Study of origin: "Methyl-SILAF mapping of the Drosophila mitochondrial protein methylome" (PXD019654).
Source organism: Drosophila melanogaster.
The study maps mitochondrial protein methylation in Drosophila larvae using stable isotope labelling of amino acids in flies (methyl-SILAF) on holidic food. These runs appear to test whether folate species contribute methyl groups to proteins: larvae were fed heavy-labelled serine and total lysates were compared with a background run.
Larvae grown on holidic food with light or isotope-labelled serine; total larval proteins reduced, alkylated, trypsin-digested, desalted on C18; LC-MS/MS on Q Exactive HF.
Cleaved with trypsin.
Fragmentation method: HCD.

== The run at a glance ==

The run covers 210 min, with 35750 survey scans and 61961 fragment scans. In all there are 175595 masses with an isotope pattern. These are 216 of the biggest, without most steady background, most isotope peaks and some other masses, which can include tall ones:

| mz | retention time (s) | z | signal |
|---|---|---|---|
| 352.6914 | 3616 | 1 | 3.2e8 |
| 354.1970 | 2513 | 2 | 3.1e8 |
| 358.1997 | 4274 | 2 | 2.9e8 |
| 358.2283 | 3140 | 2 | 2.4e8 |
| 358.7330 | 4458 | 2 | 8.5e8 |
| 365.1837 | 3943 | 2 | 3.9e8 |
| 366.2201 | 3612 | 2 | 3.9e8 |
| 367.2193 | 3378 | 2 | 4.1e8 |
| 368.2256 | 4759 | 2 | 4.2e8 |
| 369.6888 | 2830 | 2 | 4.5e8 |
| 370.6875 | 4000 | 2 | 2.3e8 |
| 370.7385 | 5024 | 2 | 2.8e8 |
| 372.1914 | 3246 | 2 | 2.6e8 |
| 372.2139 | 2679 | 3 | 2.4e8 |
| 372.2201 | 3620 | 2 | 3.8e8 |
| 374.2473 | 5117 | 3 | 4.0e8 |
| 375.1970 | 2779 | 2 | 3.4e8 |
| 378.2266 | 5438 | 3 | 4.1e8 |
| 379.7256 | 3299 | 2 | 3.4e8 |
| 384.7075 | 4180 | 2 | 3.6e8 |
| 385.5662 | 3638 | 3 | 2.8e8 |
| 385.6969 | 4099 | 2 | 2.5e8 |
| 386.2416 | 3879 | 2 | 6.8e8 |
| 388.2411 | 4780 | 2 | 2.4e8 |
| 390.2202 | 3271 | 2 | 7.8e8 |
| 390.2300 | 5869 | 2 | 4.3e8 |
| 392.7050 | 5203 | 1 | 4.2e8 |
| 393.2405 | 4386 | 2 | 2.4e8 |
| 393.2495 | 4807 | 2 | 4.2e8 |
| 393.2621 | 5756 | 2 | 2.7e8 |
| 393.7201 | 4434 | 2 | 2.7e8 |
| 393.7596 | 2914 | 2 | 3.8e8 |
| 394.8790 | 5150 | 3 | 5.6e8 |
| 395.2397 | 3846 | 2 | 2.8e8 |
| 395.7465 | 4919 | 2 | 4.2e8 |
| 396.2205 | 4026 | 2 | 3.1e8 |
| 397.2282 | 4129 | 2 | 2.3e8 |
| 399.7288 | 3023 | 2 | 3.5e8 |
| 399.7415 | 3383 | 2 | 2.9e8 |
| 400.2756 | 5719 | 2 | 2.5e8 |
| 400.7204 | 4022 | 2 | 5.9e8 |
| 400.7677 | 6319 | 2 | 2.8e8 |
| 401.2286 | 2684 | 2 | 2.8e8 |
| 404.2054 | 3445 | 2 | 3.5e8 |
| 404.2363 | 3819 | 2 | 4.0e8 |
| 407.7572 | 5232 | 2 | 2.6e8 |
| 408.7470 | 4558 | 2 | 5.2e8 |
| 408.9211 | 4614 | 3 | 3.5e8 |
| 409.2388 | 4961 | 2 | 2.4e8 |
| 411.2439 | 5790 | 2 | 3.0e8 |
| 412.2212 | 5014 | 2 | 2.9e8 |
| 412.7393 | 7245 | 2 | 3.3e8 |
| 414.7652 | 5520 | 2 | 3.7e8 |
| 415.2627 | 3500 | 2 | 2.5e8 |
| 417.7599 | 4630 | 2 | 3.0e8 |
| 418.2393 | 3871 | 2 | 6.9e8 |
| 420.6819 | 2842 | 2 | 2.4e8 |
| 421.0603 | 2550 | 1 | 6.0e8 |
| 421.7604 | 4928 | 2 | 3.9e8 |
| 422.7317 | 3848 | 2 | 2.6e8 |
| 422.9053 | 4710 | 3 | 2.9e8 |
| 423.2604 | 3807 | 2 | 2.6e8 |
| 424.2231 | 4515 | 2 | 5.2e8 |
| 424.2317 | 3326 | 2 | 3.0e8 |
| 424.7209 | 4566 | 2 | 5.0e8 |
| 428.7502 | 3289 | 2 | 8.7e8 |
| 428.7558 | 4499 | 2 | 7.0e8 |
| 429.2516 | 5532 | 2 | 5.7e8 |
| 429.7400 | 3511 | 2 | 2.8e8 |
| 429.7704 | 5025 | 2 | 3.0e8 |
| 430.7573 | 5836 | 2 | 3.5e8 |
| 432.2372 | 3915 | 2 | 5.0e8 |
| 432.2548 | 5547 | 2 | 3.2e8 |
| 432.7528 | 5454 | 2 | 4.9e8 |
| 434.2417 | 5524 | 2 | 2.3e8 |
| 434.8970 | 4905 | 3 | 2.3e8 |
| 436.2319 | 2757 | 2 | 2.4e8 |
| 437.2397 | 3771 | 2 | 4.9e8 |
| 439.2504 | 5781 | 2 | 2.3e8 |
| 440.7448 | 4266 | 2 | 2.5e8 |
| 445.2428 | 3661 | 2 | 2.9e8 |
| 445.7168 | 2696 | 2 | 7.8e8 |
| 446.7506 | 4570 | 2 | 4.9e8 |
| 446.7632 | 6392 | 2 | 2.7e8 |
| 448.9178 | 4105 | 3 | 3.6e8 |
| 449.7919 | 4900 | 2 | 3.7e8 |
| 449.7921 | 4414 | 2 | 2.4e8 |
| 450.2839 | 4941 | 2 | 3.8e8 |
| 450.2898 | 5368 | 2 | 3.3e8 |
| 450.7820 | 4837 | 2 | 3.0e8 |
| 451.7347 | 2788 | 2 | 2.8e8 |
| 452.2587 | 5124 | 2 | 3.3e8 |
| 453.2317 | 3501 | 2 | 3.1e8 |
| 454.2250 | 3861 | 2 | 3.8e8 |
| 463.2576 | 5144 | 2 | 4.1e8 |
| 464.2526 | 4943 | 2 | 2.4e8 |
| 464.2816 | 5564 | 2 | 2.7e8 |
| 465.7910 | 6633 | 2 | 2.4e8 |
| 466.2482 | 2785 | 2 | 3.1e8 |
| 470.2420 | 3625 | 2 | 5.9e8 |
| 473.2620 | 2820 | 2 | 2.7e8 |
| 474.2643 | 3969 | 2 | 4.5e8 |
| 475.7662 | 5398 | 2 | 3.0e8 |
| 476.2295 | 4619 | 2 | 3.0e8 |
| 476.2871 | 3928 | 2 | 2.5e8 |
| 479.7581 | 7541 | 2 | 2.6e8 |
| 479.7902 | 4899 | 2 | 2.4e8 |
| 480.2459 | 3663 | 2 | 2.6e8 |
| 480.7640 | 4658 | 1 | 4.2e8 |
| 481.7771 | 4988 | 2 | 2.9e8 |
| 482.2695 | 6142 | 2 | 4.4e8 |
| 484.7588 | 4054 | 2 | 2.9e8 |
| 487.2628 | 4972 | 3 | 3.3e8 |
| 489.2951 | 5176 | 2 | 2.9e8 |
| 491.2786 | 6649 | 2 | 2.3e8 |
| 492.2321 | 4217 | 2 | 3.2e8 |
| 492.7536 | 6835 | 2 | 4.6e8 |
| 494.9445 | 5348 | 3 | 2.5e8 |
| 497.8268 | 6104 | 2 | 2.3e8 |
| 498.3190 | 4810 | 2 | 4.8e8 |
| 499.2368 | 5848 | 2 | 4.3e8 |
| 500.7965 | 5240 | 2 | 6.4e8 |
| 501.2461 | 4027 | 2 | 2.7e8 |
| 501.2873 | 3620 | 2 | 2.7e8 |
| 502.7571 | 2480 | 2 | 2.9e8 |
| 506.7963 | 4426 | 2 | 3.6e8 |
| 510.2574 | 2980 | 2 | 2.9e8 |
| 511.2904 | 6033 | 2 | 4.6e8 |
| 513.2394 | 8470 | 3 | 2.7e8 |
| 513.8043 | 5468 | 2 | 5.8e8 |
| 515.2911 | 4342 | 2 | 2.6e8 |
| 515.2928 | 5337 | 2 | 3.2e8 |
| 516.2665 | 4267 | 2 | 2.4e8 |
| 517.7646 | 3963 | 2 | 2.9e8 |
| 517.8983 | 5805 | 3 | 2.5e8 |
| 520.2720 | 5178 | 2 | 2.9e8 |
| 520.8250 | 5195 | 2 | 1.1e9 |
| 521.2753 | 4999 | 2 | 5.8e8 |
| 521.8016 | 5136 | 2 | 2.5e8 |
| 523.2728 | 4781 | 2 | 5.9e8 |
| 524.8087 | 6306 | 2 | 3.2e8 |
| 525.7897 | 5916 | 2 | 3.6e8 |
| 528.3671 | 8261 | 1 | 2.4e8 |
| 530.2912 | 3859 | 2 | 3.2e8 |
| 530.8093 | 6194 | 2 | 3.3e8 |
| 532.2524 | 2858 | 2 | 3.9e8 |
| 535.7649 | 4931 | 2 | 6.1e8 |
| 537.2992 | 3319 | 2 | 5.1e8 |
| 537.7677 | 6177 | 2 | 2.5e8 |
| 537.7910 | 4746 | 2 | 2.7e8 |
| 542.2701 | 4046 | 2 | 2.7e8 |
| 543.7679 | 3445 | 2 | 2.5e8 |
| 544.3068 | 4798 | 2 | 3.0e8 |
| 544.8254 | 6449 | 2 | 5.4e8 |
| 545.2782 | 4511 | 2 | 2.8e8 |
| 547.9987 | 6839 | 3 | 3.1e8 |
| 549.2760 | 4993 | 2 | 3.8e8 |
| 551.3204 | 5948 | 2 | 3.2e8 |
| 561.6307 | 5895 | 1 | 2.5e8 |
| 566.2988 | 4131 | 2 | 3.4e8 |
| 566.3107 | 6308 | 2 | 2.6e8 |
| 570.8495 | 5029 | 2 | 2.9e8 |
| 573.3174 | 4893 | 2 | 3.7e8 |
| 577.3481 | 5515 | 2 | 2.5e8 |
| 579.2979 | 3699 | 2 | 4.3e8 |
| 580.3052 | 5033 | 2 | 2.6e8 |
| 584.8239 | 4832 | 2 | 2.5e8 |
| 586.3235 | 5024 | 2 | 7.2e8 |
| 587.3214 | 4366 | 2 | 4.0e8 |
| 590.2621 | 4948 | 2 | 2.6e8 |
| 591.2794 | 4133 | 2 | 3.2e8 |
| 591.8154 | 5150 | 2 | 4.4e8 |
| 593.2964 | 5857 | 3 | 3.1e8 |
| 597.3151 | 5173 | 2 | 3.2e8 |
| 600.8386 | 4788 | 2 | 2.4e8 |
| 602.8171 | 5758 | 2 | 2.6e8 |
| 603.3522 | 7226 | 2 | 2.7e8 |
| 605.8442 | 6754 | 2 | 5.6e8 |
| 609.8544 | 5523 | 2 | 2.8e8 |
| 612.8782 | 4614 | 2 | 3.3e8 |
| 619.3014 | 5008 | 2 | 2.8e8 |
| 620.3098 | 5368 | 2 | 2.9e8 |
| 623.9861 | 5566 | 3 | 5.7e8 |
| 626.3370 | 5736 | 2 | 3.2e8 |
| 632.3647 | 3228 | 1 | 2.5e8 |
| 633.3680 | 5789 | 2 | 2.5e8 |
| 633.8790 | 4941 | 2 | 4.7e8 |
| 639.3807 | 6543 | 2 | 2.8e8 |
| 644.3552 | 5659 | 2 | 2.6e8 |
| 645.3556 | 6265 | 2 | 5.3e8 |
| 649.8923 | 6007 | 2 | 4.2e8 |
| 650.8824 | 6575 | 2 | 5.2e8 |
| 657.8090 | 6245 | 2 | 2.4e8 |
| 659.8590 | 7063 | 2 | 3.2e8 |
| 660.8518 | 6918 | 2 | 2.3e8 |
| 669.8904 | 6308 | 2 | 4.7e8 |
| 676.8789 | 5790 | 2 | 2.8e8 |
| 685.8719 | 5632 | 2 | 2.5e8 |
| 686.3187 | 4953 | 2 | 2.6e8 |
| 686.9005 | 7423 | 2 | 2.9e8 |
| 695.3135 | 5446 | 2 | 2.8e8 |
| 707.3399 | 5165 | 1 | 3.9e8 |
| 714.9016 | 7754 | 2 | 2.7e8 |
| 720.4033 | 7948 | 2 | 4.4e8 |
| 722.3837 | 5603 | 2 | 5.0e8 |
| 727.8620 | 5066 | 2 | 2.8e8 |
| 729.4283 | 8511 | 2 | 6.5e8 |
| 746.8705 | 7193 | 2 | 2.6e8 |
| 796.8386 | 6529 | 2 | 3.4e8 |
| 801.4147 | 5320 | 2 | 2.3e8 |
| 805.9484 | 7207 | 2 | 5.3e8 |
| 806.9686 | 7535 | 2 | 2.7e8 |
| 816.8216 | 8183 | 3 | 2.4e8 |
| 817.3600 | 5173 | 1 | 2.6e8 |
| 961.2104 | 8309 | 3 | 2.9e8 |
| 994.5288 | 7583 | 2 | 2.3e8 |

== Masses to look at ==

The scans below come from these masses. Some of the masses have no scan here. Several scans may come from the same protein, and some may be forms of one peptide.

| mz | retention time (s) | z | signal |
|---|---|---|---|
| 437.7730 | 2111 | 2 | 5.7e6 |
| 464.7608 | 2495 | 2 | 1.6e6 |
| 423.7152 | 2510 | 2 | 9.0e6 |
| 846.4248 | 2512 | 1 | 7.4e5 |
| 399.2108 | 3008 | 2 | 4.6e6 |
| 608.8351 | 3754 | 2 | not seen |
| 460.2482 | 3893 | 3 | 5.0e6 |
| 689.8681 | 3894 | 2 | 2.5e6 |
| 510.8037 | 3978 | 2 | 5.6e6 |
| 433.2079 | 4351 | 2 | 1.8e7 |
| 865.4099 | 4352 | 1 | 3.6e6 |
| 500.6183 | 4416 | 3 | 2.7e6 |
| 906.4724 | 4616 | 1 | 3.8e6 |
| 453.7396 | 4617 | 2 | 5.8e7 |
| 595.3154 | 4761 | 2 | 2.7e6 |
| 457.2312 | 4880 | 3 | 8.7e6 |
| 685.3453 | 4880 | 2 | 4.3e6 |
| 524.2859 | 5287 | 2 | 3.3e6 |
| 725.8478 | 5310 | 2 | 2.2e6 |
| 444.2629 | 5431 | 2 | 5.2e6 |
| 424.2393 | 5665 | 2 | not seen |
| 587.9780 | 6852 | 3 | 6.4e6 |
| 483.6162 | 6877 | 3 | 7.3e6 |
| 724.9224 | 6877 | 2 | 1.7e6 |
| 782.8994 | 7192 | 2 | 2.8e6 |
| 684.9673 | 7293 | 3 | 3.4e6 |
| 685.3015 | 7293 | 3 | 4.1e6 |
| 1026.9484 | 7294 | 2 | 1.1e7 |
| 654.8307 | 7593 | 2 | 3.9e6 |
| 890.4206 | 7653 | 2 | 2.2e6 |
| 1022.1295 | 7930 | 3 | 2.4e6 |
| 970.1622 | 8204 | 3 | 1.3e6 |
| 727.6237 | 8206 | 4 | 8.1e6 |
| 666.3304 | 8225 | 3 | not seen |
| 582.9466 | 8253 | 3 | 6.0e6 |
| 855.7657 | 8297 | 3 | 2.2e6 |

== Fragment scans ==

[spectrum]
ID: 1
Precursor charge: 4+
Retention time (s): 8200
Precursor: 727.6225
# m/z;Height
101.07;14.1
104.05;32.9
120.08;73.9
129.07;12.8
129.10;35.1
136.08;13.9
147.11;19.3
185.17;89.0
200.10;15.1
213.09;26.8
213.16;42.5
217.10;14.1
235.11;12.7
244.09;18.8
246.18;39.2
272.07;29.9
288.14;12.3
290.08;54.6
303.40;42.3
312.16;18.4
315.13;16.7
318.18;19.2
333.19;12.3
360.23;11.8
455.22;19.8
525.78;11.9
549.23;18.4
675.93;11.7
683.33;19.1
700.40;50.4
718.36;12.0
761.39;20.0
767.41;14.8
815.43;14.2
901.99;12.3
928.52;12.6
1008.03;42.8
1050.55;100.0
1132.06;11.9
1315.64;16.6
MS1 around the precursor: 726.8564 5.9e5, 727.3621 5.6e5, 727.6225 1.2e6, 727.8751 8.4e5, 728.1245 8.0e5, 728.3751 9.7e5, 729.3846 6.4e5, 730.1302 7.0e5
Best hit: LVFSAQDMPDLELDFEKLDGPGKDVK via the M+1 peak (90%)
From: FI02892p (Marc, A1Z803)
Fragment matches: 101.07 is immonium Q; 104.05 is immonium M; 120.08 is immonium F; 129.10 is y1-H2O; 147.11 is y1; 185.17 is a2; 200.10 is int(AQ); 213.09 is int(PD); 213.16 is b2; 217.10 is int(FS-H2O); 235.11 is int(FS); 244.09 is int(QD); 246.18 is y2; 315.13 is int(AQD); 360.23 is b3; 455.22 is int(PDLE); 683.33 is int(PDLELD); 700.40 is y7; 761.39 is b7; 815.43 is y8; 901.99 is y16²⁺; 928.52 is y9; 1008.03 is y18²⁺

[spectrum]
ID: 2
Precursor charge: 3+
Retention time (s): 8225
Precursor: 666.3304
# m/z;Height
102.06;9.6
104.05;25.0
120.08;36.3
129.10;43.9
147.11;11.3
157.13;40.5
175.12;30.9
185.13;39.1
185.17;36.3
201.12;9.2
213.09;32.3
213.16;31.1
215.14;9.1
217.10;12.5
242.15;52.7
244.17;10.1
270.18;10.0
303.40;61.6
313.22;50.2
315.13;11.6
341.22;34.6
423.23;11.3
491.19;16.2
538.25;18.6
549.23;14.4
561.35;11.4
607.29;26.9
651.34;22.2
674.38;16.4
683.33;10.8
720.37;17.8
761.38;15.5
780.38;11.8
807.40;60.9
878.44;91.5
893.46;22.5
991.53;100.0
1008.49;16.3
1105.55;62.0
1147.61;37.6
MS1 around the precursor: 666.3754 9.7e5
Best hit: LVFSAQDMPDLELDFEK (99%)
From: FI02892p (Marc, A1Z803)
Fragment matches: 102.06 is immonium E; 104.05 is immonium M; 120.08 is immonium F; 129.10 is y1-H2O; 147.11 is y1; 185.17 is a2; 213.16 is b2; 315.13 is int(AQD); 423.23 is y3; 538.25 is y4; 651.34 is y5; 683.33 is int(PDLELD); 761.38 is b7; 780.38 is y6; 893.46 is y7; 1008.49 is y8; 1105.55 is y9

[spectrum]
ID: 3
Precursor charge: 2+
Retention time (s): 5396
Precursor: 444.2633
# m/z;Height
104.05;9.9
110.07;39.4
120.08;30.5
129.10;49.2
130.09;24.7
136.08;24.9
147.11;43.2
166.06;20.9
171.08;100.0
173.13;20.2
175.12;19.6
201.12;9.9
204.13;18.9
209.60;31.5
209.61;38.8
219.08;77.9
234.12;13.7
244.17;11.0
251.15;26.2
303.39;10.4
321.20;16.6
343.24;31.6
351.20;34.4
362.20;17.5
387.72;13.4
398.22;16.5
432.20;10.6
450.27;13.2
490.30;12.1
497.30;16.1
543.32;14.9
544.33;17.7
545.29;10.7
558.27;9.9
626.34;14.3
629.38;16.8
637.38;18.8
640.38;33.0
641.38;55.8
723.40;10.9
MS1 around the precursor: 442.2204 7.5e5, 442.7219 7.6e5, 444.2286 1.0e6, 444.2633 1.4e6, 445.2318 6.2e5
Best hit: IHFFPVK (99%)
From: FI02892p (Marc, A1Z803)
Fragment matches: 110.07 is immonium H; 120.08 is immonium F; 129.10 is y1-H2O; 130.09 is y1-NH3; 147.11 is y1; 251.15 is b2; 343.24 is y3; 362.20 is b6-H2O²⁺; 387.72 is y6²⁺; 398.22 is b3; 432.20 is int(HFF); 490.30 is y4; 545.29 is b4; 637.38 is y5; 723.40 is b6-H2O

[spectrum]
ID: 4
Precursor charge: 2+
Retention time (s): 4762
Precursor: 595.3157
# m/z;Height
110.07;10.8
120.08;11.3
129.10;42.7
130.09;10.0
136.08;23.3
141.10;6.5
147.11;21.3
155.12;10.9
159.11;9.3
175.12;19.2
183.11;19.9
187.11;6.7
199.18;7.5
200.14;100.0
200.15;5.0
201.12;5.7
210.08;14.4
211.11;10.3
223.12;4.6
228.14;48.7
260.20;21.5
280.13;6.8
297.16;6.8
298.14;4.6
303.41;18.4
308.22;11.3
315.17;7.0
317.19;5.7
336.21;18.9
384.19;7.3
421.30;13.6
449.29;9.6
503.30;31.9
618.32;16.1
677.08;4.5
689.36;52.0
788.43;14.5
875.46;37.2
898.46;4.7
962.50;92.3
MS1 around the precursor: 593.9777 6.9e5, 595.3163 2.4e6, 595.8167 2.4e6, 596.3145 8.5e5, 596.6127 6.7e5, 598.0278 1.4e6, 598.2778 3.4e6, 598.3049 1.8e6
Best hit: NLSSVADLNTR (99%)
From: FI02892p (Marc, A1Z803)
Fragment matches: 159.11 is int(SV-CO); 175.12 is y1; 183.11 is int(LS-H2O); 187.11 is int(SV); 200.14 is a2; 201.12 is int(LS); 211.11 is b2-NH3; 228.14 is b2; 297.16 is b3-H2O; 298.14 is b3-NH3; 315.17 is b3; 384.19 is b4-H2O; 503.30 is y4; 618.32 is y5; 689.36 is y6; 788.43 is y7; 875.46 is y8; 962.50 is y9

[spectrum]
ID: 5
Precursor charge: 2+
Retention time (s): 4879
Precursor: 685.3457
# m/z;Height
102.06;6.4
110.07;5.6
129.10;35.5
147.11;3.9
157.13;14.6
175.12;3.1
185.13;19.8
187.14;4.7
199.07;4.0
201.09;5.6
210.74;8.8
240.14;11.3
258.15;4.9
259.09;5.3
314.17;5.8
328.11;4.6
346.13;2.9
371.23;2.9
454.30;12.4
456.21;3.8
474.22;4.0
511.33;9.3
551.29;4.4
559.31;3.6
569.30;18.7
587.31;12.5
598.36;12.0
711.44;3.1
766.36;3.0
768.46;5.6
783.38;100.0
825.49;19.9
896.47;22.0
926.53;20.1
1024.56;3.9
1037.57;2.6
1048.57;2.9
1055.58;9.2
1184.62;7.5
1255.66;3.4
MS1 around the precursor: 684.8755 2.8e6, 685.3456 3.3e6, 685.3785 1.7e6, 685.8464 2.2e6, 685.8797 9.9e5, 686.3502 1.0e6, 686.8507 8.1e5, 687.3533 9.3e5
Best hit: ESEKLPSYNFR (90%)
From: LYR motif-containing protein 4 homolog (bcn92, O46098)
Fragment matches: 102.06 is a1; 175.12 is y1; 199.07 is b2-H2O; 240.14 is int(EK-H2O); 258.15 is int(EK); 328.11 is b3-H2O; 346.13 is b3; 371.23 is int(EKL); 456.21 is b4-H2O; 474.22 is b4; 559.31 is a5; 569.30 is b5-H2O; 587.31 is b5; 766.36 is y6-NH3; 783.38 is y6; 896.47 is y7; 1024.56 is y8
Looks chimeric with: LAEETGGLSGPPLK/2 at m/z 684.88, with 147.11 is y1; 185.13 is b2; 314.17 is b3; 454.30 is y4; 511.33 is y5; 598.36 is y6; 711.44 is y7; 768.46 is y8; 825.49 is y9; 926.53 is y10; 1055.58 is y11; 1184.62 is y12; 1255.66 is y13

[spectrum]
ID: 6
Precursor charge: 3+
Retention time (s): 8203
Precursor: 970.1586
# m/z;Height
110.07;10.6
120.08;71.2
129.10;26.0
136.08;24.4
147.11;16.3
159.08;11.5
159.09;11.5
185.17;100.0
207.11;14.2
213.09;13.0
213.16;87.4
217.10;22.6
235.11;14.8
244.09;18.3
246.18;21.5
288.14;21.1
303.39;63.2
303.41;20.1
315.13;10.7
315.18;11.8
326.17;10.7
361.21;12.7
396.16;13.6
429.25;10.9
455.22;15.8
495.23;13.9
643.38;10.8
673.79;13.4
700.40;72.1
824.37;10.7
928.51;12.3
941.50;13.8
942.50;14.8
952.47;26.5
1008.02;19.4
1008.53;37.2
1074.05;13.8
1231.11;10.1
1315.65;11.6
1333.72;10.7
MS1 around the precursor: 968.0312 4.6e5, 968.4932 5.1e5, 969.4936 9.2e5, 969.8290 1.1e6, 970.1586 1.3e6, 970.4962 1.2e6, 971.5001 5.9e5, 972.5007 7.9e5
Best hit: LVFSAQDMPDLELDFEKLDGPGKDVK via the M+2 peak (60%); alternatively LVFSAQ[+0.9840]DMPDLELDFEKLDGPGKDVK via the M+1 peak (25%)
From: FI02892p (Marc, A1Z803)
Fragment matches (first sequence): 120.08 is immonium F; 129.10 is y1-H2O; 147.11 is y1; 159.08 is int(SA); 185.17 is a2; 207.11 is int(FS-CO); 213.09 is int(PD); 213.16 is b2; 217.10 is int(FS-H2O); 235.11 is int(FS); 244.09 is int(QD); 246.18 is y2; 315.13 is int(AQD); 326.17 is int(PDL); 361.21 is y3; 429.25 is b4-H2O; 455.22 is int(PDLE); 643.38 is y6; 700.40 is y7; 928.51 is y9; 1008.02 is y18²⁺; 1008.53 is y18²⁺ M+1

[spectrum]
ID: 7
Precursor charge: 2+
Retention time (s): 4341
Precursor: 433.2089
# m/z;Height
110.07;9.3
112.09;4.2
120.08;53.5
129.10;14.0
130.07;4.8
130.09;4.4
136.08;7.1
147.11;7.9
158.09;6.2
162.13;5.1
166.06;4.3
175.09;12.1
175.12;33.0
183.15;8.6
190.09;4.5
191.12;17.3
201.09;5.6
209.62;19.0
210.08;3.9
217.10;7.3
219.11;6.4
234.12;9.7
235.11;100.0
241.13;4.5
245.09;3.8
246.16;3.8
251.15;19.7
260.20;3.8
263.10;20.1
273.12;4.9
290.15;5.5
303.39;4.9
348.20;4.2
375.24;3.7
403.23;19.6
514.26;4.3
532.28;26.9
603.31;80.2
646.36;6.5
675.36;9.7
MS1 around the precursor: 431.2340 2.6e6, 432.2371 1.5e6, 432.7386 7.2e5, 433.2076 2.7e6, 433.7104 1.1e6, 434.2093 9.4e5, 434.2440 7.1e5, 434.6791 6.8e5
Best hit: DFAEIDR (99%)
From: LYR motif-containing protein 4 homolog (bcn92, O46098)
Fragment matches: 112.09 is immonium R-NH3; 120.08 is immonium F; 158.09 is y1-NH3; 175.12 is y1; 191.12 is int(FA-CO); 201.09 is int(AE); 219.11 is int(FA); 235.11 is a2; 245.09 is b2-H2O; 263.10 is b2; 273.12 is y2-NH3; 290.15 is y2; 403.23 is y3; 514.26 is y4-H2O; 532.28 is y4; 603.31 is y5

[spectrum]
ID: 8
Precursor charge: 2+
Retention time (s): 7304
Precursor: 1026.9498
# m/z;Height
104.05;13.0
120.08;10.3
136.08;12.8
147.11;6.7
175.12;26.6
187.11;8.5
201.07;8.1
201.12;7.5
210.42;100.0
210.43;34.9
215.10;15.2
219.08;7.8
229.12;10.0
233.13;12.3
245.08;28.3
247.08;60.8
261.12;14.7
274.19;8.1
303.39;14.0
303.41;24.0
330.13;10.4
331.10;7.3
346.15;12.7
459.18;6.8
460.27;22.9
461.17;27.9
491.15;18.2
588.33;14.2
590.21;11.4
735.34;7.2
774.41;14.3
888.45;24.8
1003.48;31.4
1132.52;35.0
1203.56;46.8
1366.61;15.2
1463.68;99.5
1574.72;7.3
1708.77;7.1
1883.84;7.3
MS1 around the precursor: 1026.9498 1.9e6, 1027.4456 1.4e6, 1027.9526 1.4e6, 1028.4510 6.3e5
Best hit: MDVDEPYAEDNWQWVR (99%)
From: FI02892p (Marc, A1Z803)
Fragment matches: 104.05 is immonium M; 136.08 is immonium Y; 175.12 is y1; 187.11 is int(DV-CO); 215.10 is int(DV); 219.08 is a2; 233.13 is int(PY-CO); 245.08 is int(DE); 247.08 is b2; 261.12 is int(PY); 274.19 is y2; 330.13 is int(DVD); 346.15 is b3; 459.18 is int(DVDE); 460.27 is y3; 461.17 is b4; 588.33 is y4; 590.21 is b5; 774.41 is y5; 888.45 is y6; 1003.48 is y7; 1132.52 is y8; 1203.56 is y9; 1366.61 is y10; 1463.68 is y11; 1574.72 is y12-H2O

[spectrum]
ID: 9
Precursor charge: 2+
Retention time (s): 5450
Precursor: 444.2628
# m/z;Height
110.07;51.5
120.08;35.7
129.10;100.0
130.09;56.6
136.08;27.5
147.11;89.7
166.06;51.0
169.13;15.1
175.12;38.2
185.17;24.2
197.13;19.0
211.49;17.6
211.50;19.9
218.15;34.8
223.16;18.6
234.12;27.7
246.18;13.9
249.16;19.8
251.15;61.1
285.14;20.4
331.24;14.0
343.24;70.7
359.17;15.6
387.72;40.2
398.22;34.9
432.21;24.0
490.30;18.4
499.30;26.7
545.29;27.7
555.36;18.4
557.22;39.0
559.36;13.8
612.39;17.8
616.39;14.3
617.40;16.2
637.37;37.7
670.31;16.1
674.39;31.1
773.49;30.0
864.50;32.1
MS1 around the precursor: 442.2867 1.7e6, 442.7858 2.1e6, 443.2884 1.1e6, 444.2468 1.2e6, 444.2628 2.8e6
Same precursor as scan 3. Recurring here: that scan's b2, b3, b4, y1, y3, y4, y5 and y6²⁺.
Best hit: IHFFPVK (99%)
From: FI02892p (Marc, A1Z803)
Fragment matches: 110.07 is immonium H; 120.08 is immonium F; 129.10 is y1-H2O; 130.09 is y1-NH3; 147.11 is y1; 169.13 is int(PV-CO); 197.13 is int(PV); 223.16 is a2; 246.18 is y2; 251.15 is b2; 285.14 is int(HF); 343.24 is y3; 387.72 is y6²⁺; 398.22 is b3; 432.21 is int(HFF); 490.30 is y4; 545.29 is b4; 637.37 is y5

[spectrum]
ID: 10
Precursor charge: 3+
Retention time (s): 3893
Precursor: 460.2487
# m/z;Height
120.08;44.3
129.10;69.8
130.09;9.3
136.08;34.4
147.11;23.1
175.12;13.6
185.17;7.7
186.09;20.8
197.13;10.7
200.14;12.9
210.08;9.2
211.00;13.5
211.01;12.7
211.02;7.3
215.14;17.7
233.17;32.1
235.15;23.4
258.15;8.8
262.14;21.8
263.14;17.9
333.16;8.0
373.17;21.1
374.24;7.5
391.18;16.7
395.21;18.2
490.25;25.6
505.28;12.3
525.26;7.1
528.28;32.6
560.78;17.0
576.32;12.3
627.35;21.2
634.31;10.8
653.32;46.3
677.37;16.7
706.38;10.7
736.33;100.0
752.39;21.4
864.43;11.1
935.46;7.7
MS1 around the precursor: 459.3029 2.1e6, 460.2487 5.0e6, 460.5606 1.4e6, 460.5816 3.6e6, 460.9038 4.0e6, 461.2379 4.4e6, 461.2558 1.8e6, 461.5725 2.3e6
Best hit: VKANDVVYVEDK (99%)
From: FI02892p (Marc, A1Z803)
Fragment matches: 129.10 is y1-H2O; 130.09 is y1-NH3; 136.08 is immonium Y; 147.11 is y1; 262.14 is y2; 373.17 is y3-H2O; 391.18 is y3; 490.25 is y4; 528.28 is b5; 627.35 is b6; 653.32 is y5; 752.39 is y6

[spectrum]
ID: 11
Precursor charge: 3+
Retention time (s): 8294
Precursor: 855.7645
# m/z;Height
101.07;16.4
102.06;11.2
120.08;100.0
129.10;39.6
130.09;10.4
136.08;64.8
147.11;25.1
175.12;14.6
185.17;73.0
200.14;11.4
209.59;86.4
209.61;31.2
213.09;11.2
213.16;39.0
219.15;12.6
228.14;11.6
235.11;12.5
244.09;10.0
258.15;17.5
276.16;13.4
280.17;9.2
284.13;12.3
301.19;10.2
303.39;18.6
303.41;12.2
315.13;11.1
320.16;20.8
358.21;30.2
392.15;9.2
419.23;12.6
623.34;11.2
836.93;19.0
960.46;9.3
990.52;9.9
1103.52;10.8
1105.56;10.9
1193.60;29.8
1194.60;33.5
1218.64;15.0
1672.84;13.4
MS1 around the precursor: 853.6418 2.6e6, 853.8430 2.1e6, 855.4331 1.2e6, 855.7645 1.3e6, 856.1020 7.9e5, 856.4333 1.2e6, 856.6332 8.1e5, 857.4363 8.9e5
Best hit: LVFSAQDMPDLELDFEKLDGPGK via the M+1 peak (85%)
From: FI02892p (Marc, A1Z803)
Fragment matches: 101.07 is immonium Q; 102.06 is immonium E; 120.08 is immonium F; 129.10 is y1-H2O; 130.09 is y1-NH3; 147.11 is y1; 185.17 is a2; 213.16 is b2; 301.19 is y3; 315.13 is int(AQD); 358.21 is y4; 392.15 is int(DFE); 836.93 is y15²⁺; 990.52 is y9; 1105.56 is y10; 1218.64 is y11; 1672.84 is y15

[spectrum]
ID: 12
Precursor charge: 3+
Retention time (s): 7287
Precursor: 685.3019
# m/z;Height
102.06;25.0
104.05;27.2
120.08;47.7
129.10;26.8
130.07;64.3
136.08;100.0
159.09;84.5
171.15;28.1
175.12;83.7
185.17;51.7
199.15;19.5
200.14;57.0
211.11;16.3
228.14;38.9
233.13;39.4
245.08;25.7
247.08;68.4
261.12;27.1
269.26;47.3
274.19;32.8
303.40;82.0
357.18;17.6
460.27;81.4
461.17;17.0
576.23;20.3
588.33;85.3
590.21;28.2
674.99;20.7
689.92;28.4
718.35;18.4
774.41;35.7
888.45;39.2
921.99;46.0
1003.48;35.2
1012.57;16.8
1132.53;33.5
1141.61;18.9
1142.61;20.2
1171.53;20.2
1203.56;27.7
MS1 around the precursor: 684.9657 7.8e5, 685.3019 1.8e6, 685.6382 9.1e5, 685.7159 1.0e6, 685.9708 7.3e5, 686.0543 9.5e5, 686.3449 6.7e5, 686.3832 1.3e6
Best hit: MDVDEPYAEDNWQWVR via the M+1 peak (99%)
From: FI02892p (Marc, A1Z803)
Fragment matches: 102.06 is immonium E; 104.05 is immonium M; 136.08 is immonium Y; 159.09 is immonium W; 175.12 is y1; 233.13 is int(PY-CO); 245.08 is int(DE); 247.08 is b2; 261.12 is int(PY); 274.19 is y2; 460.27 is y3; 461.17 is b4; 576.23 is int(PYAED); 588.33 is y4; 590.21 is b5; 774.41 is y5; 888.45 is y6; 1003.48 is y7; 1132.53 is y8; 1203.56 is y9

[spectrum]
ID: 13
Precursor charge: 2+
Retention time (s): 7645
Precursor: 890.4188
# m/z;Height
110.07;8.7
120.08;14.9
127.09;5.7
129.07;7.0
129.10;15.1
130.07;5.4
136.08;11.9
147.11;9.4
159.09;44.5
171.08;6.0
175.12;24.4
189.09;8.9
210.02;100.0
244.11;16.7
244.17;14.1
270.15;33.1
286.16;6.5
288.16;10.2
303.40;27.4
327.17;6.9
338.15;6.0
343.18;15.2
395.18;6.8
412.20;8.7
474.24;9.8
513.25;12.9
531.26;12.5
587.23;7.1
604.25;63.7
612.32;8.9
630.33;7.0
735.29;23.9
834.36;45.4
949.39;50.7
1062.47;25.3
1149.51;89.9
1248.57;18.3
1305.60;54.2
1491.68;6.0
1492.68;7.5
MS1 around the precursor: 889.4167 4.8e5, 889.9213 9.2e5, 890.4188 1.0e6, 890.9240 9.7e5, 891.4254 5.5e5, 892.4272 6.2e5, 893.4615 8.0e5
Best hit: TSVWGVSIDVMPC[+57.0215]GDR via the M+1 peak (99%)
From: FI02892p (Marc, A1Z803)
Fragment matches: 159.09 is immonium W; 171.08 is b2-H2O; 175.12 is y1; 189.09 is b2; 244.11 is int(WG); 270.15 is b3-H2O; 286.16 is int(VW); 288.16 is b3; 343.18 is int(VWG); 474.24 is b4; 513.25 is b5-H2O; 531.26 is b5; 587.23 is y5-NH3; 604.25 is y5; 612.32 is b6-H2O; 630.33 is b6; 735.29 is y6; 834.36 is y7; 949.39 is y8; 1062.47 is y9; 1149.51 is y10; 1248.57 is y11; 1305.60 is y12; 1491.68 is y13; 1492.68 is y13 M+1

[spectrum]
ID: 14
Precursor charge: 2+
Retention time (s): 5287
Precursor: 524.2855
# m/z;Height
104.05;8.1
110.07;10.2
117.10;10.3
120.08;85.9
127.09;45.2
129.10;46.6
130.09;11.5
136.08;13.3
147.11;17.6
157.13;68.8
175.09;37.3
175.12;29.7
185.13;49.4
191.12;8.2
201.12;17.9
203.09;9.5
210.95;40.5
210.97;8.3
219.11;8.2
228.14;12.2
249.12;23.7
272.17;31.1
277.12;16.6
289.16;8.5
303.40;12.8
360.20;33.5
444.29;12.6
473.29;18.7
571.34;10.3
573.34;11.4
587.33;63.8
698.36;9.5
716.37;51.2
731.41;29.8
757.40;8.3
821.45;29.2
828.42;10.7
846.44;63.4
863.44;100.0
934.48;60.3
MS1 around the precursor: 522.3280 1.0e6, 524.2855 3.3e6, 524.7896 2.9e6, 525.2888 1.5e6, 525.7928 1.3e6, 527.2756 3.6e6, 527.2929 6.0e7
Best hit: IAFENLANR (99%)
From: Acyl-coenzyme A oxidase (Acox57D-d, Q9W2G8)
Fragment matches: 120.08 is immonium F; 157.13 is a2; 175.12 is y1; 185.13 is b2; 191.12 is int(AF-CO); 219.11 is int(AF); 228.14 is int(NL); 249.12 is int(FE-CO); 277.12 is int(FE); 289.16 is y2; 360.20 is y3; 473.29 is y4; 587.33 is y5; 698.36 is y6-H2O; 716.37 is y6; 863.44 is y7; 934.48 is y8

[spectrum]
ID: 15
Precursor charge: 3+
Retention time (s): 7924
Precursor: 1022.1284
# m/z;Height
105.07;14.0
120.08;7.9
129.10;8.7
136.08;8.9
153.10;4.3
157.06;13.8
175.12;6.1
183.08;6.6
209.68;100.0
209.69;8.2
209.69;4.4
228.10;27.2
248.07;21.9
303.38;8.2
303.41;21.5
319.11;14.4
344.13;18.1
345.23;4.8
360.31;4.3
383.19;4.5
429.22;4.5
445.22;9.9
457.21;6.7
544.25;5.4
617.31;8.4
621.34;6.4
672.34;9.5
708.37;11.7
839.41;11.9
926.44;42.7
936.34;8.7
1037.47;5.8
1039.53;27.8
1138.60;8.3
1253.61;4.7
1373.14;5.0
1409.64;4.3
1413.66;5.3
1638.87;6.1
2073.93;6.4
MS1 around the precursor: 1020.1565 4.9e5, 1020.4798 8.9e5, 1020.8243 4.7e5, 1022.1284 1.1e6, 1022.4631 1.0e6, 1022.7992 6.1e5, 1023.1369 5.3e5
Best hit: SC[+57.0215]APMDISKPGVEYDC[+57.0215]DVLSMSFEGIR via the M+1 peak (99%)
From: FI02892p (Marc, A1Z803)
Fragment matches: 120.08 is immonium F; 136.08 is immonium Y; 175.12 is y1; 248.07 is b2; 319.11 is b3; 344.13 is int(PMD); 345.23 is y3; 383.19 is int(PGVE); 457.21 is int(PMDI); 544.25 is b10²⁺; 621.34 is y5; 672.34 is int(PMDISK); 708.37 is y6; 839.41 is y7; 926.44 is y8; 1037.47 is y18²⁺; 1039.53 is y9; 1138.60 is y10; 1253.61 is y11; 1373.14 is y24²⁺; 1413.66 is y12; 2073.93 is y18

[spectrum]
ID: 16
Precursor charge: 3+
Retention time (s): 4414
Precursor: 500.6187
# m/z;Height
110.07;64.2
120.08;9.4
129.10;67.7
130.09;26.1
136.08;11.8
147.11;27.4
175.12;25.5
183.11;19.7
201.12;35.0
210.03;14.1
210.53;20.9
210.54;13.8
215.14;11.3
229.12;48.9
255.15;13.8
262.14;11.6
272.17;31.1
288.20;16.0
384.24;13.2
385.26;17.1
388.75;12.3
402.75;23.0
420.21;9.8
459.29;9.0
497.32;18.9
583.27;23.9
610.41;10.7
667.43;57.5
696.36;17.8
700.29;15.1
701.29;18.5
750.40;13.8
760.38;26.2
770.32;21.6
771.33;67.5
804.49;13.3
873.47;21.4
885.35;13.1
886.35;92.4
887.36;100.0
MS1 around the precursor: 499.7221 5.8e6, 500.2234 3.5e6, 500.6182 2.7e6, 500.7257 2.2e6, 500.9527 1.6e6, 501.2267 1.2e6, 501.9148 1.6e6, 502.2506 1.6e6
Best hit: RQVIIGHLYSADK (99%)
From: LYR motif-containing protein 4 homolog (bcn92, O46098)
Fragment matches: 110.07 is immonium H; 129.10 is y1-H2O; 130.09 is y1-NH3; 136.08 is immonium Y; 147.11 is y1; 262.14 is y2; 384.24 is b3; 402.75 is b7²⁺; 420.21 is y4; 459.29 is b8²⁺; 497.32 is b4; 583.27 is y5; 610.41 is b5; 667.43 is b6; 696.36 is y6; 804.49 is b7

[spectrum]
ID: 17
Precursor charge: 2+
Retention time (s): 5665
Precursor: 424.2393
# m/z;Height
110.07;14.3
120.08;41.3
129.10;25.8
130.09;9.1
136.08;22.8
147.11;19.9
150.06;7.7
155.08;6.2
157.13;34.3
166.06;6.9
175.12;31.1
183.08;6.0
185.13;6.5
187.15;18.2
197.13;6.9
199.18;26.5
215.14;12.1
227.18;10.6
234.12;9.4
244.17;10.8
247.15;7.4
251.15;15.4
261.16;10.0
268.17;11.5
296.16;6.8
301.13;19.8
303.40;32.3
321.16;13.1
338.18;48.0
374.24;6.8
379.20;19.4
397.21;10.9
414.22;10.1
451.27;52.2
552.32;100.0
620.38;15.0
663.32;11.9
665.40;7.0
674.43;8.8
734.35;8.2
Best hit: [-17.0265]-QAITLYR (99%)
From: LYR motif-containing protein 4 homolog (bcn92, O46098)
Fragment matches: 136.08 is immonium Y; 155.08 is a2; 157.13 is int(AI-CO); 175.12 is y1; 183.08 is b2; 185.13 is int(AI); 187.15 is int(IT-CO); 197.13 is int(IT-H2O); 215.14 is int(IT); 268.17 is a3; 296.16 is b3; 321.16 is y2-NH3; 338.18 is y2; 379.20 is b4-H2O; 397.21 is b4; 451.27 is y3; 552.32 is y4; 665.40 is y5

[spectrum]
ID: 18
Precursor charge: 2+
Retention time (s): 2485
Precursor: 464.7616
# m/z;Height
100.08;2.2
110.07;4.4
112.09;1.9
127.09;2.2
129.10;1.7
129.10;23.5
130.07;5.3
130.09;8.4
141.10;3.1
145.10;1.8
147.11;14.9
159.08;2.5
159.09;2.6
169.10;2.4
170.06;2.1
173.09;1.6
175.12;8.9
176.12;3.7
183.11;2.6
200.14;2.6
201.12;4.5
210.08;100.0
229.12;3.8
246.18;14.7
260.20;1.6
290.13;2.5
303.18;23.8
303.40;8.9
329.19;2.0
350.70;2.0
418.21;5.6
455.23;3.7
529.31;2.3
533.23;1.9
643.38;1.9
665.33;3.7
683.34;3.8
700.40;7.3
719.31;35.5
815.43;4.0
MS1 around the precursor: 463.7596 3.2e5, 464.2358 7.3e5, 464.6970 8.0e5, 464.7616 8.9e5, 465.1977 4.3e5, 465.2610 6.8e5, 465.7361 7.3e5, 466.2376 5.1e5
Best hit: LDGPGKDVK (99%)
From: FI02892p (Marc, A1Z803)
Fragment matches: 129.10 is y1-H2O; 130.09 is y1-NH3; 147.11 is y1; 201.12 is a2; 229.12 is b2; 246.18 is y2; 350.70 is y7²⁺; 643.38 is y6; 665.33 is b7-H2O; 683.34 is b7; 700.40 is y7; 815.43 is y8

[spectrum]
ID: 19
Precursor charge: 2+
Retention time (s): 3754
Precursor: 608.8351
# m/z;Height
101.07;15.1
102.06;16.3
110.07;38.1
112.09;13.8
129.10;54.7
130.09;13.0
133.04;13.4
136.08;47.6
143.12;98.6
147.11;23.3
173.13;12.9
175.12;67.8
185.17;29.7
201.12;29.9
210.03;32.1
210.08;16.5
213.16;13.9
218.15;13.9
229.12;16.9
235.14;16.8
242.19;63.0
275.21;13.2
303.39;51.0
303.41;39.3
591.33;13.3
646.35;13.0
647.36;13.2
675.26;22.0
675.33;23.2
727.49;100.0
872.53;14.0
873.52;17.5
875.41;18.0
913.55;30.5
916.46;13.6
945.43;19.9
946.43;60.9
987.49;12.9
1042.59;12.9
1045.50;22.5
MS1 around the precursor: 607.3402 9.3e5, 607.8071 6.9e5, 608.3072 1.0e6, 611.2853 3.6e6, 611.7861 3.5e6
Best hit: SSEGEPLKTLR (90%)
From: FI02892p (Marc, A1Z803)
Fragment matches: 102.06 is immonium E; 112.09 is immonium R-NH3; 175.12 is y1; 727.49 is y6; 913.55 is y8; 1042.59 is y9

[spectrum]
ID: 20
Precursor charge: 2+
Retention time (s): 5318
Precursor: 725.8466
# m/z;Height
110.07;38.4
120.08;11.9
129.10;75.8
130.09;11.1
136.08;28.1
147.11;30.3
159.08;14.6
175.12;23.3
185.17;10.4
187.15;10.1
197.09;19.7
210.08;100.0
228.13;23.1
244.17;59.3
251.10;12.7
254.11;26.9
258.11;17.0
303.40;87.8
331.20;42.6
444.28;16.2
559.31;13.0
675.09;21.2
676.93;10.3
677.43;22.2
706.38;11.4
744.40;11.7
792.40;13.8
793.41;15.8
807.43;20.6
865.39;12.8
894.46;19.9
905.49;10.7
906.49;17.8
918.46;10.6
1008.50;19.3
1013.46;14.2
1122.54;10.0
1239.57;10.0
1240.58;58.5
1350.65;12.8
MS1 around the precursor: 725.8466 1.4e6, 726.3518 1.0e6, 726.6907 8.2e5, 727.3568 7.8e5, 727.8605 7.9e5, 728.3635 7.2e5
Best hit: [+42.0106]-ATGGNNSTFDLSPK (99%)
From: FI02892p (Marc, A1Z803)
Fragment matches: 120.08 is immonium F; 129.10 is y1-H2O; 130.09 is y1-NH3; 147.11 is y1; 197.09 is b2-H2O; 244.17 is y2; 254.11 is b3-H2O; 331.20 is y3; 444.28 is y4; 559.31 is y5; 706.38 is y6; 807.43 is y7; 894.46 is y8; 1008.50 is y9; 1122.54 is y10

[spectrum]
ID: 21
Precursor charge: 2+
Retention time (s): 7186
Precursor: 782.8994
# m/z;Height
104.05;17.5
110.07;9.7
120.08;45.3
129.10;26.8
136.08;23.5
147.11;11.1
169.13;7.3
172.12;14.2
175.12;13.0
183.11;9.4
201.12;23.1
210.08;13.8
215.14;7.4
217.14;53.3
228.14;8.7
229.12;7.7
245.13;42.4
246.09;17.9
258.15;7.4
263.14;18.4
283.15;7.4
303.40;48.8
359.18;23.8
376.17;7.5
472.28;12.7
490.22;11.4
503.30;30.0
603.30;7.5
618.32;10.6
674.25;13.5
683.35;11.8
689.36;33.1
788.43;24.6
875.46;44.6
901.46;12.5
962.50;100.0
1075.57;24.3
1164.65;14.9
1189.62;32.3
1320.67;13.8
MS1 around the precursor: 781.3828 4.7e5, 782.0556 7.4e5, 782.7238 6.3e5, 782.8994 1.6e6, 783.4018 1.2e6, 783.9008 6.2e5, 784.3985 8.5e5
Relative to scan 4, the neutral mass is about 375.17 Da heavier. Recurring here: scan 4's y1, y4, y5, y6, y7, y8 and y9. Moved by the same mass: that scan's b2 to 603.30 (b5 here).
Best hit: MLMNLSSVADLNTR (99%)
From: FI02892p (Marc, A1Z803)
Fragment matches: 104.05 is immonium M; 175.12 is y1; 183.11 is int(LS-H2O); 201.12 is int(LS); 217.14 is a2; 228.14 is int(NL); 229.12 is int(DL); 245.13 is b2; 246.09 is int(MN); 258.15 is int(SVA); 359.18 is int(LMN); 376.17 is b3; 490.22 is b4; 503.30 is y4; 603.30 is b5; 618.32 is y5; 689.36 is y6; 788.43 is y7; 875.46 is y8; 962.50 is y9; 1075.57 is y10; 1189.62 is y11; 1320.67 is y12

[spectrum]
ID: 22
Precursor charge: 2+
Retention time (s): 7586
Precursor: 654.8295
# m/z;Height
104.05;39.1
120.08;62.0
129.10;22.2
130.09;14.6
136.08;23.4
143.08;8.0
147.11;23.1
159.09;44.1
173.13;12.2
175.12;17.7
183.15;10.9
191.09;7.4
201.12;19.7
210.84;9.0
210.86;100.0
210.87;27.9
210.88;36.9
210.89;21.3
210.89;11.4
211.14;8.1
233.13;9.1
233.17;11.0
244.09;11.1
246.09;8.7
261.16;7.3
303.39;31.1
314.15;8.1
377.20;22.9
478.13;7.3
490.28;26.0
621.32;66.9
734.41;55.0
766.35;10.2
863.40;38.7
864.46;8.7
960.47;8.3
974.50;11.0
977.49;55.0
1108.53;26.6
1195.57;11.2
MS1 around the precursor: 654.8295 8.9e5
Best hit: LSMNEIMIMAR (99%)
From: V-type proton ATPase subunit (VhaM9.7-b, Q8SZ31)
Fragment matches: 104.05 is immonium M; 173.13 is a2; 175.12 is y1; 201.12 is b2; 314.15 is b3-H2O; 377.20 is y3; 490.28 is y4; 621.32 is y5; 734.41 is y6; 960.47 is y8-NH3; 977.49 is y8; 1108.53 is y9; 1195.57 is y10

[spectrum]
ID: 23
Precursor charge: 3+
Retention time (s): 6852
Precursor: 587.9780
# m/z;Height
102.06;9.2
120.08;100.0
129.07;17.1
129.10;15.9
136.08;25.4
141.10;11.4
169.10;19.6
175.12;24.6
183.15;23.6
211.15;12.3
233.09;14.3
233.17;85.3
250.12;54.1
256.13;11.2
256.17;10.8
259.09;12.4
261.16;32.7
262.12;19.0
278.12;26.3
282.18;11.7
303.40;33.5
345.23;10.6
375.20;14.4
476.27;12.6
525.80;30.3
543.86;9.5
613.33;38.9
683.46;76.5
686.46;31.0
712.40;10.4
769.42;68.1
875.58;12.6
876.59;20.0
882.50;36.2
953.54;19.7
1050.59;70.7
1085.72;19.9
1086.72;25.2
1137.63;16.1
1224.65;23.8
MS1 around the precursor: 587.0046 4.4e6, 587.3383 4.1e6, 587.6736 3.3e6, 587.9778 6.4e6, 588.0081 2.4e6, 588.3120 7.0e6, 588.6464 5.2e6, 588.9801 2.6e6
Best hit: LFNYSSPALGVHMGLR (99%)
From: FI02892p (Marc, A1Z803)
Fragment matches: 120.08 is immonium F; 136.08 is immonium Y; 141.10 is int(PA-CO); 169.10 is int(PA); 175.12 is y1; 233.17 is a2; 250.12 is int(NY-CO); 256.13 is int(SPA); 261.16 is b2; 262.12 is int(FN); 278.12 is int(NY); 282.18 is int(PAL); 345.23 is y3; 375.20 is b3; 476.27 is y4; 525.80 is y10²⁺; 613.33 is y5; 712.40 is y6; 769.42 is y7; 882.50 is y8; 953.54 is y9; 1050.59 is y10; 1137.63 is y11; 1224.65 is y12

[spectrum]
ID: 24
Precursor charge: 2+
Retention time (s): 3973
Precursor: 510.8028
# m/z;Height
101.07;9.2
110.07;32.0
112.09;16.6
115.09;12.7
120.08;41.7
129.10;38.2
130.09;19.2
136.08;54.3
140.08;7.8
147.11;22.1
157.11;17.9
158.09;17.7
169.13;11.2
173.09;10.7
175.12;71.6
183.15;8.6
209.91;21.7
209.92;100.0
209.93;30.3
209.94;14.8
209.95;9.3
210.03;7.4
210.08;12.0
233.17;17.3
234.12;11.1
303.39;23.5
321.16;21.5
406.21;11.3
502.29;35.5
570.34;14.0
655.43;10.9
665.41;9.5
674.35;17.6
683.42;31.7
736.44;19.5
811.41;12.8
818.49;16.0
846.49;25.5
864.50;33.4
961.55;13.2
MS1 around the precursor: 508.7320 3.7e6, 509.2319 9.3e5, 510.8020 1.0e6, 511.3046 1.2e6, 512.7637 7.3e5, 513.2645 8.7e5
Against scan 17, the neutral mass is about 173.13 Da heavier. The peaks in common include that scan's y1 and y5. Shifted by that mass: that scan's b4 to 570.34 (b5 here).
Best hit: RQAITLYR (99%)
From: LYR motif-containing protein 4 homolog (bcn92, O46098)
Fragment matches: 101.07 is immonium Q; 112.09 is immonium R-NH3; 136.08 is immonium Y; 157.11 is y1-H2O; 158.09 is y1-NH3; 175.12 is y1; 321.16 is y2-NH3; 502.29 is precursor-NH3²⁺; 570.34 is b5; 655.43 is a6; 665.41 is y5; 683.42 is b6; 736.44 is y6; 818.49 is a7; 846.49 is b7; 864.50 is y7

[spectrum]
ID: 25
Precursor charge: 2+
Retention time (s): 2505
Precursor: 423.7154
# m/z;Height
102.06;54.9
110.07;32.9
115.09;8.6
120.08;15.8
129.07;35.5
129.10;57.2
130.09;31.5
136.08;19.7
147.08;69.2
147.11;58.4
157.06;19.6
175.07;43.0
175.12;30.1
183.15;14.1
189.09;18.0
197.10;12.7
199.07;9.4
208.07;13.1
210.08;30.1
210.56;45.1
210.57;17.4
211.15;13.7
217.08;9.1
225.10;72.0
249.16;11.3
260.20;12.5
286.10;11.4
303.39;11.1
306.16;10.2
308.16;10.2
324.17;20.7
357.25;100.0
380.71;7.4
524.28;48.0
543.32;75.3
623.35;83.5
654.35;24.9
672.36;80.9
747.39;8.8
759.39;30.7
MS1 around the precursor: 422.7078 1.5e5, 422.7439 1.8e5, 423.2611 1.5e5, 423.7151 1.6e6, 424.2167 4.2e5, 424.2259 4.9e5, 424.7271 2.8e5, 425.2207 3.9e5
Against scan 19, this peptide measures about 370.24 Da lighter. Shifted by that mass: scan 19's y6 to 357.25 (y3 here), y8 to 543.32 (y5 here), y9 to 672.36 (y6 here).
Best hit: SSEGEPLK (99%)
From: FI02892p (Marc, A1Z803)
Fragment matches: 102.06 is immonium E; 129.10 is y1-H2O; 130.09 is y1-NH3; 147.08 is a2; 147.11 is y1; 157.06 is b2-H2O; 175.07 is b2; 183.15 is int(PL-CO); 189.09 is int(SE-CO); 199.07 is int(SE-H2O); 211.15 is int(PL); 217.08 is int(SE); 260.20 is y2; 286.10 is b3-H2O; 357.25 is y3; 543.32 is y5; 654.35 is y6-H2O; 672.36 is y6; 759.39 is y7

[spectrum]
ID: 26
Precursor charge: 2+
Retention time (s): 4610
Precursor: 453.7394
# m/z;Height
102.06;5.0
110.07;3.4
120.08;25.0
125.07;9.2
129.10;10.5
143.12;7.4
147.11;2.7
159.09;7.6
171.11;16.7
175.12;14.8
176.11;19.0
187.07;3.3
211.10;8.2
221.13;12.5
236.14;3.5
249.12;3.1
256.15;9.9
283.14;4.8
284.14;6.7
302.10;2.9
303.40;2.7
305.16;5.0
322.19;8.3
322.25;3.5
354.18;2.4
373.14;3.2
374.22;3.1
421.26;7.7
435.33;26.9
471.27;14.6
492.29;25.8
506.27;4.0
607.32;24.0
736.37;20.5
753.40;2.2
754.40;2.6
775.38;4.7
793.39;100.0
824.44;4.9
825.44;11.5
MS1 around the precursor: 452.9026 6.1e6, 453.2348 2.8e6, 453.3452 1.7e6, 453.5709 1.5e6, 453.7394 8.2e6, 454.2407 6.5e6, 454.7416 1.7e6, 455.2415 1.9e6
Best hit: IGEDAVFR (99%)
From: FI02892p (Marc, A1Z803)
Fragment matches: 102.06 is immonium E; 120.08 is immonium F; 143.12 is a2; 171.11 is b2; 175.12 is y1; 187.07 is int(GE); 302.10 is int(GED); 305.16 is y2-NH3; 322.19 is y2; 373.14 is int(GEDA); 421.26 is y3; 492.29 is y4; 607.32 is y5; 736.37 is y6; 775.38 is y7-H2O; 793.39 is y7

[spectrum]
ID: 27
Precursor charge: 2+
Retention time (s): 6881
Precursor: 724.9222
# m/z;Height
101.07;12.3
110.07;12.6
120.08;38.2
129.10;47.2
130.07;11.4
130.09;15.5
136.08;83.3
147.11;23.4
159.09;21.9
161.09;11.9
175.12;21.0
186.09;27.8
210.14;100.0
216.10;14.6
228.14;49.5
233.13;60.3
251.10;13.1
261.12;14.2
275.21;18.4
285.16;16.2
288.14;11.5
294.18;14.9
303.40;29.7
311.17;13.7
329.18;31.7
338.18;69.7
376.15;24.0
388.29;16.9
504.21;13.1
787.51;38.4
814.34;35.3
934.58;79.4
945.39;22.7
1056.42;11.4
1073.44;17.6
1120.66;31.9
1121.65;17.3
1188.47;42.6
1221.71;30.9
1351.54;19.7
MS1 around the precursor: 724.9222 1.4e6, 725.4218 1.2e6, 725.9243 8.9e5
Best hit: INTWFSQAILKK (99%)
From: FI02892p (Marc, A1Z803)
Fragment matches: 101.07 is immonium Q; 120.08 is immonium F; 129.10 is y1-H2O; 130.09 is y1-NH3; 147.11 is y1; 159.09 is immonium W; 228.14 is b2; 275.21 is y2; 311.17 is b3-H2O; 329.18 is b3; 388.29 is y3; 787.51 is y7; 934.58 is y8; 1120.66 is y9; 1221.71 is y10

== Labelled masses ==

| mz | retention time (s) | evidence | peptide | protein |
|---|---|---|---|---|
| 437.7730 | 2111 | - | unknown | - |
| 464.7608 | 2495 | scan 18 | LDGPGKDVK | Marc |
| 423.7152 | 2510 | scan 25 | SSEGEPLK | Marc |
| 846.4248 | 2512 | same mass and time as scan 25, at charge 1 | SSEGEPLK | Marc |
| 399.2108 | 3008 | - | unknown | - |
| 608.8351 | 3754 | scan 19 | SSEGEPLKTLR | Marc |
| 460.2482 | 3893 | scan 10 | VKANDVVYVEDK | Marc |
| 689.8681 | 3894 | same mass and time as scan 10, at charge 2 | VKANDVVYVEDK | Marc |
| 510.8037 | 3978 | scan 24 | RQAITLYR | bcn92 |
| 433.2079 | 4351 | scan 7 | DFAEIDR | bcn92 |
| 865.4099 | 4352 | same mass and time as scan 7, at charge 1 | DFAEIDR | bcn92 |
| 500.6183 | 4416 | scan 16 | RQVIIGHLYSADK | bcn92 |
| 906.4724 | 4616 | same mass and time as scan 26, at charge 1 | IGEDAVFR | Marc |
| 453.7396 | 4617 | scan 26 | IGEDAVFR | Marc |
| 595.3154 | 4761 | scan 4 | NLSSVADLNTR | Marc |
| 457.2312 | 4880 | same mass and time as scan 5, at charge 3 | ESEKLPSYNFR | bcn92 |
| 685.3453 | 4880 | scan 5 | ESEKLPSYNFR | bcn92 |
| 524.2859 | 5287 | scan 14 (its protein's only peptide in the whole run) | IAFENLANR | Acox57D-d (rests on one peptide) |
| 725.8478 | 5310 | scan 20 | [+42.0106]-ATGGNNSTFDLSPK | Marc |
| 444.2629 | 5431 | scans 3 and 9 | IHFFPVK | Marc |
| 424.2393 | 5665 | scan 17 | [-17.0265]-QAITLYR | bcn92 |
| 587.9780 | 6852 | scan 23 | LFNYSSPALGVHMGLR | Marc |
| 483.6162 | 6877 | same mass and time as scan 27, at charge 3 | INTWFSQAILKK | Marc |
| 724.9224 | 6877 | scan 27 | INTWFSQAILKK | Marc |
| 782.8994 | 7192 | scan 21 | MLMNLSSVADLNTR | Marc |
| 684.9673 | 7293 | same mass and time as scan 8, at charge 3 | MDVDEPYAEDNWQWVR | Marc |
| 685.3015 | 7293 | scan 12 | MDVDEPYAEDNWQWVR via the M+1 peak | Marc |
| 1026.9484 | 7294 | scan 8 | MDVDEPYAEDNWQWVR | Marc |
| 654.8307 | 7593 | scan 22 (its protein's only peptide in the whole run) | LSMNEIMIMAR | VhaM9.7-b (rests on one peptide) |
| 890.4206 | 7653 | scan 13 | TSVWGVSIDVMPC[+57.0215]GDR via the M+1 peak | Marc |
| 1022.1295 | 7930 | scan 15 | SC[+57.0215]APMDISKPGVEYDC[+57.0215]DVLSMSFEGIR via the M+1 peak | Marc |
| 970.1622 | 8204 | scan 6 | LVFSAQDMPDLELDFEKLDGPGKDVK via the M+2 peak (uncertain) | Marc |
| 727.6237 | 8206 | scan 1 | LVFSAQDMPDLELDFEKLDGPGKDVK via the M+1 peak | Marc |
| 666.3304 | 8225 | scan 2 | LVFSAQDMPDLELDFEK | Marc |
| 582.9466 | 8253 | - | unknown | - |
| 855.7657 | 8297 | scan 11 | LVFSAQDMPDLELDFEKLDGPGK via the M+1 peak | Marc |

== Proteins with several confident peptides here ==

- Scans 1, 2, 3, 4, 6, 8, 9, 10, 11, 12, 13, 15, 18, 19, 20, 21, 23, 25, 26 and 27: 17 peptides of FI02892p (Marc, A1Z803). These scans cover residues 2-15, 56-89, 124-177, 220-233, 251-274, 295-305, 309-324 and 329-340 of its 340 residues.
- Scans 5, 7, 16, 17 and 24: 5 peptides of LYR motif-containing protein 4 homolog (bcn92, O46098). These scans cover residues 5-12, 17-27, 46-52 and 66-78 of its 92 residues.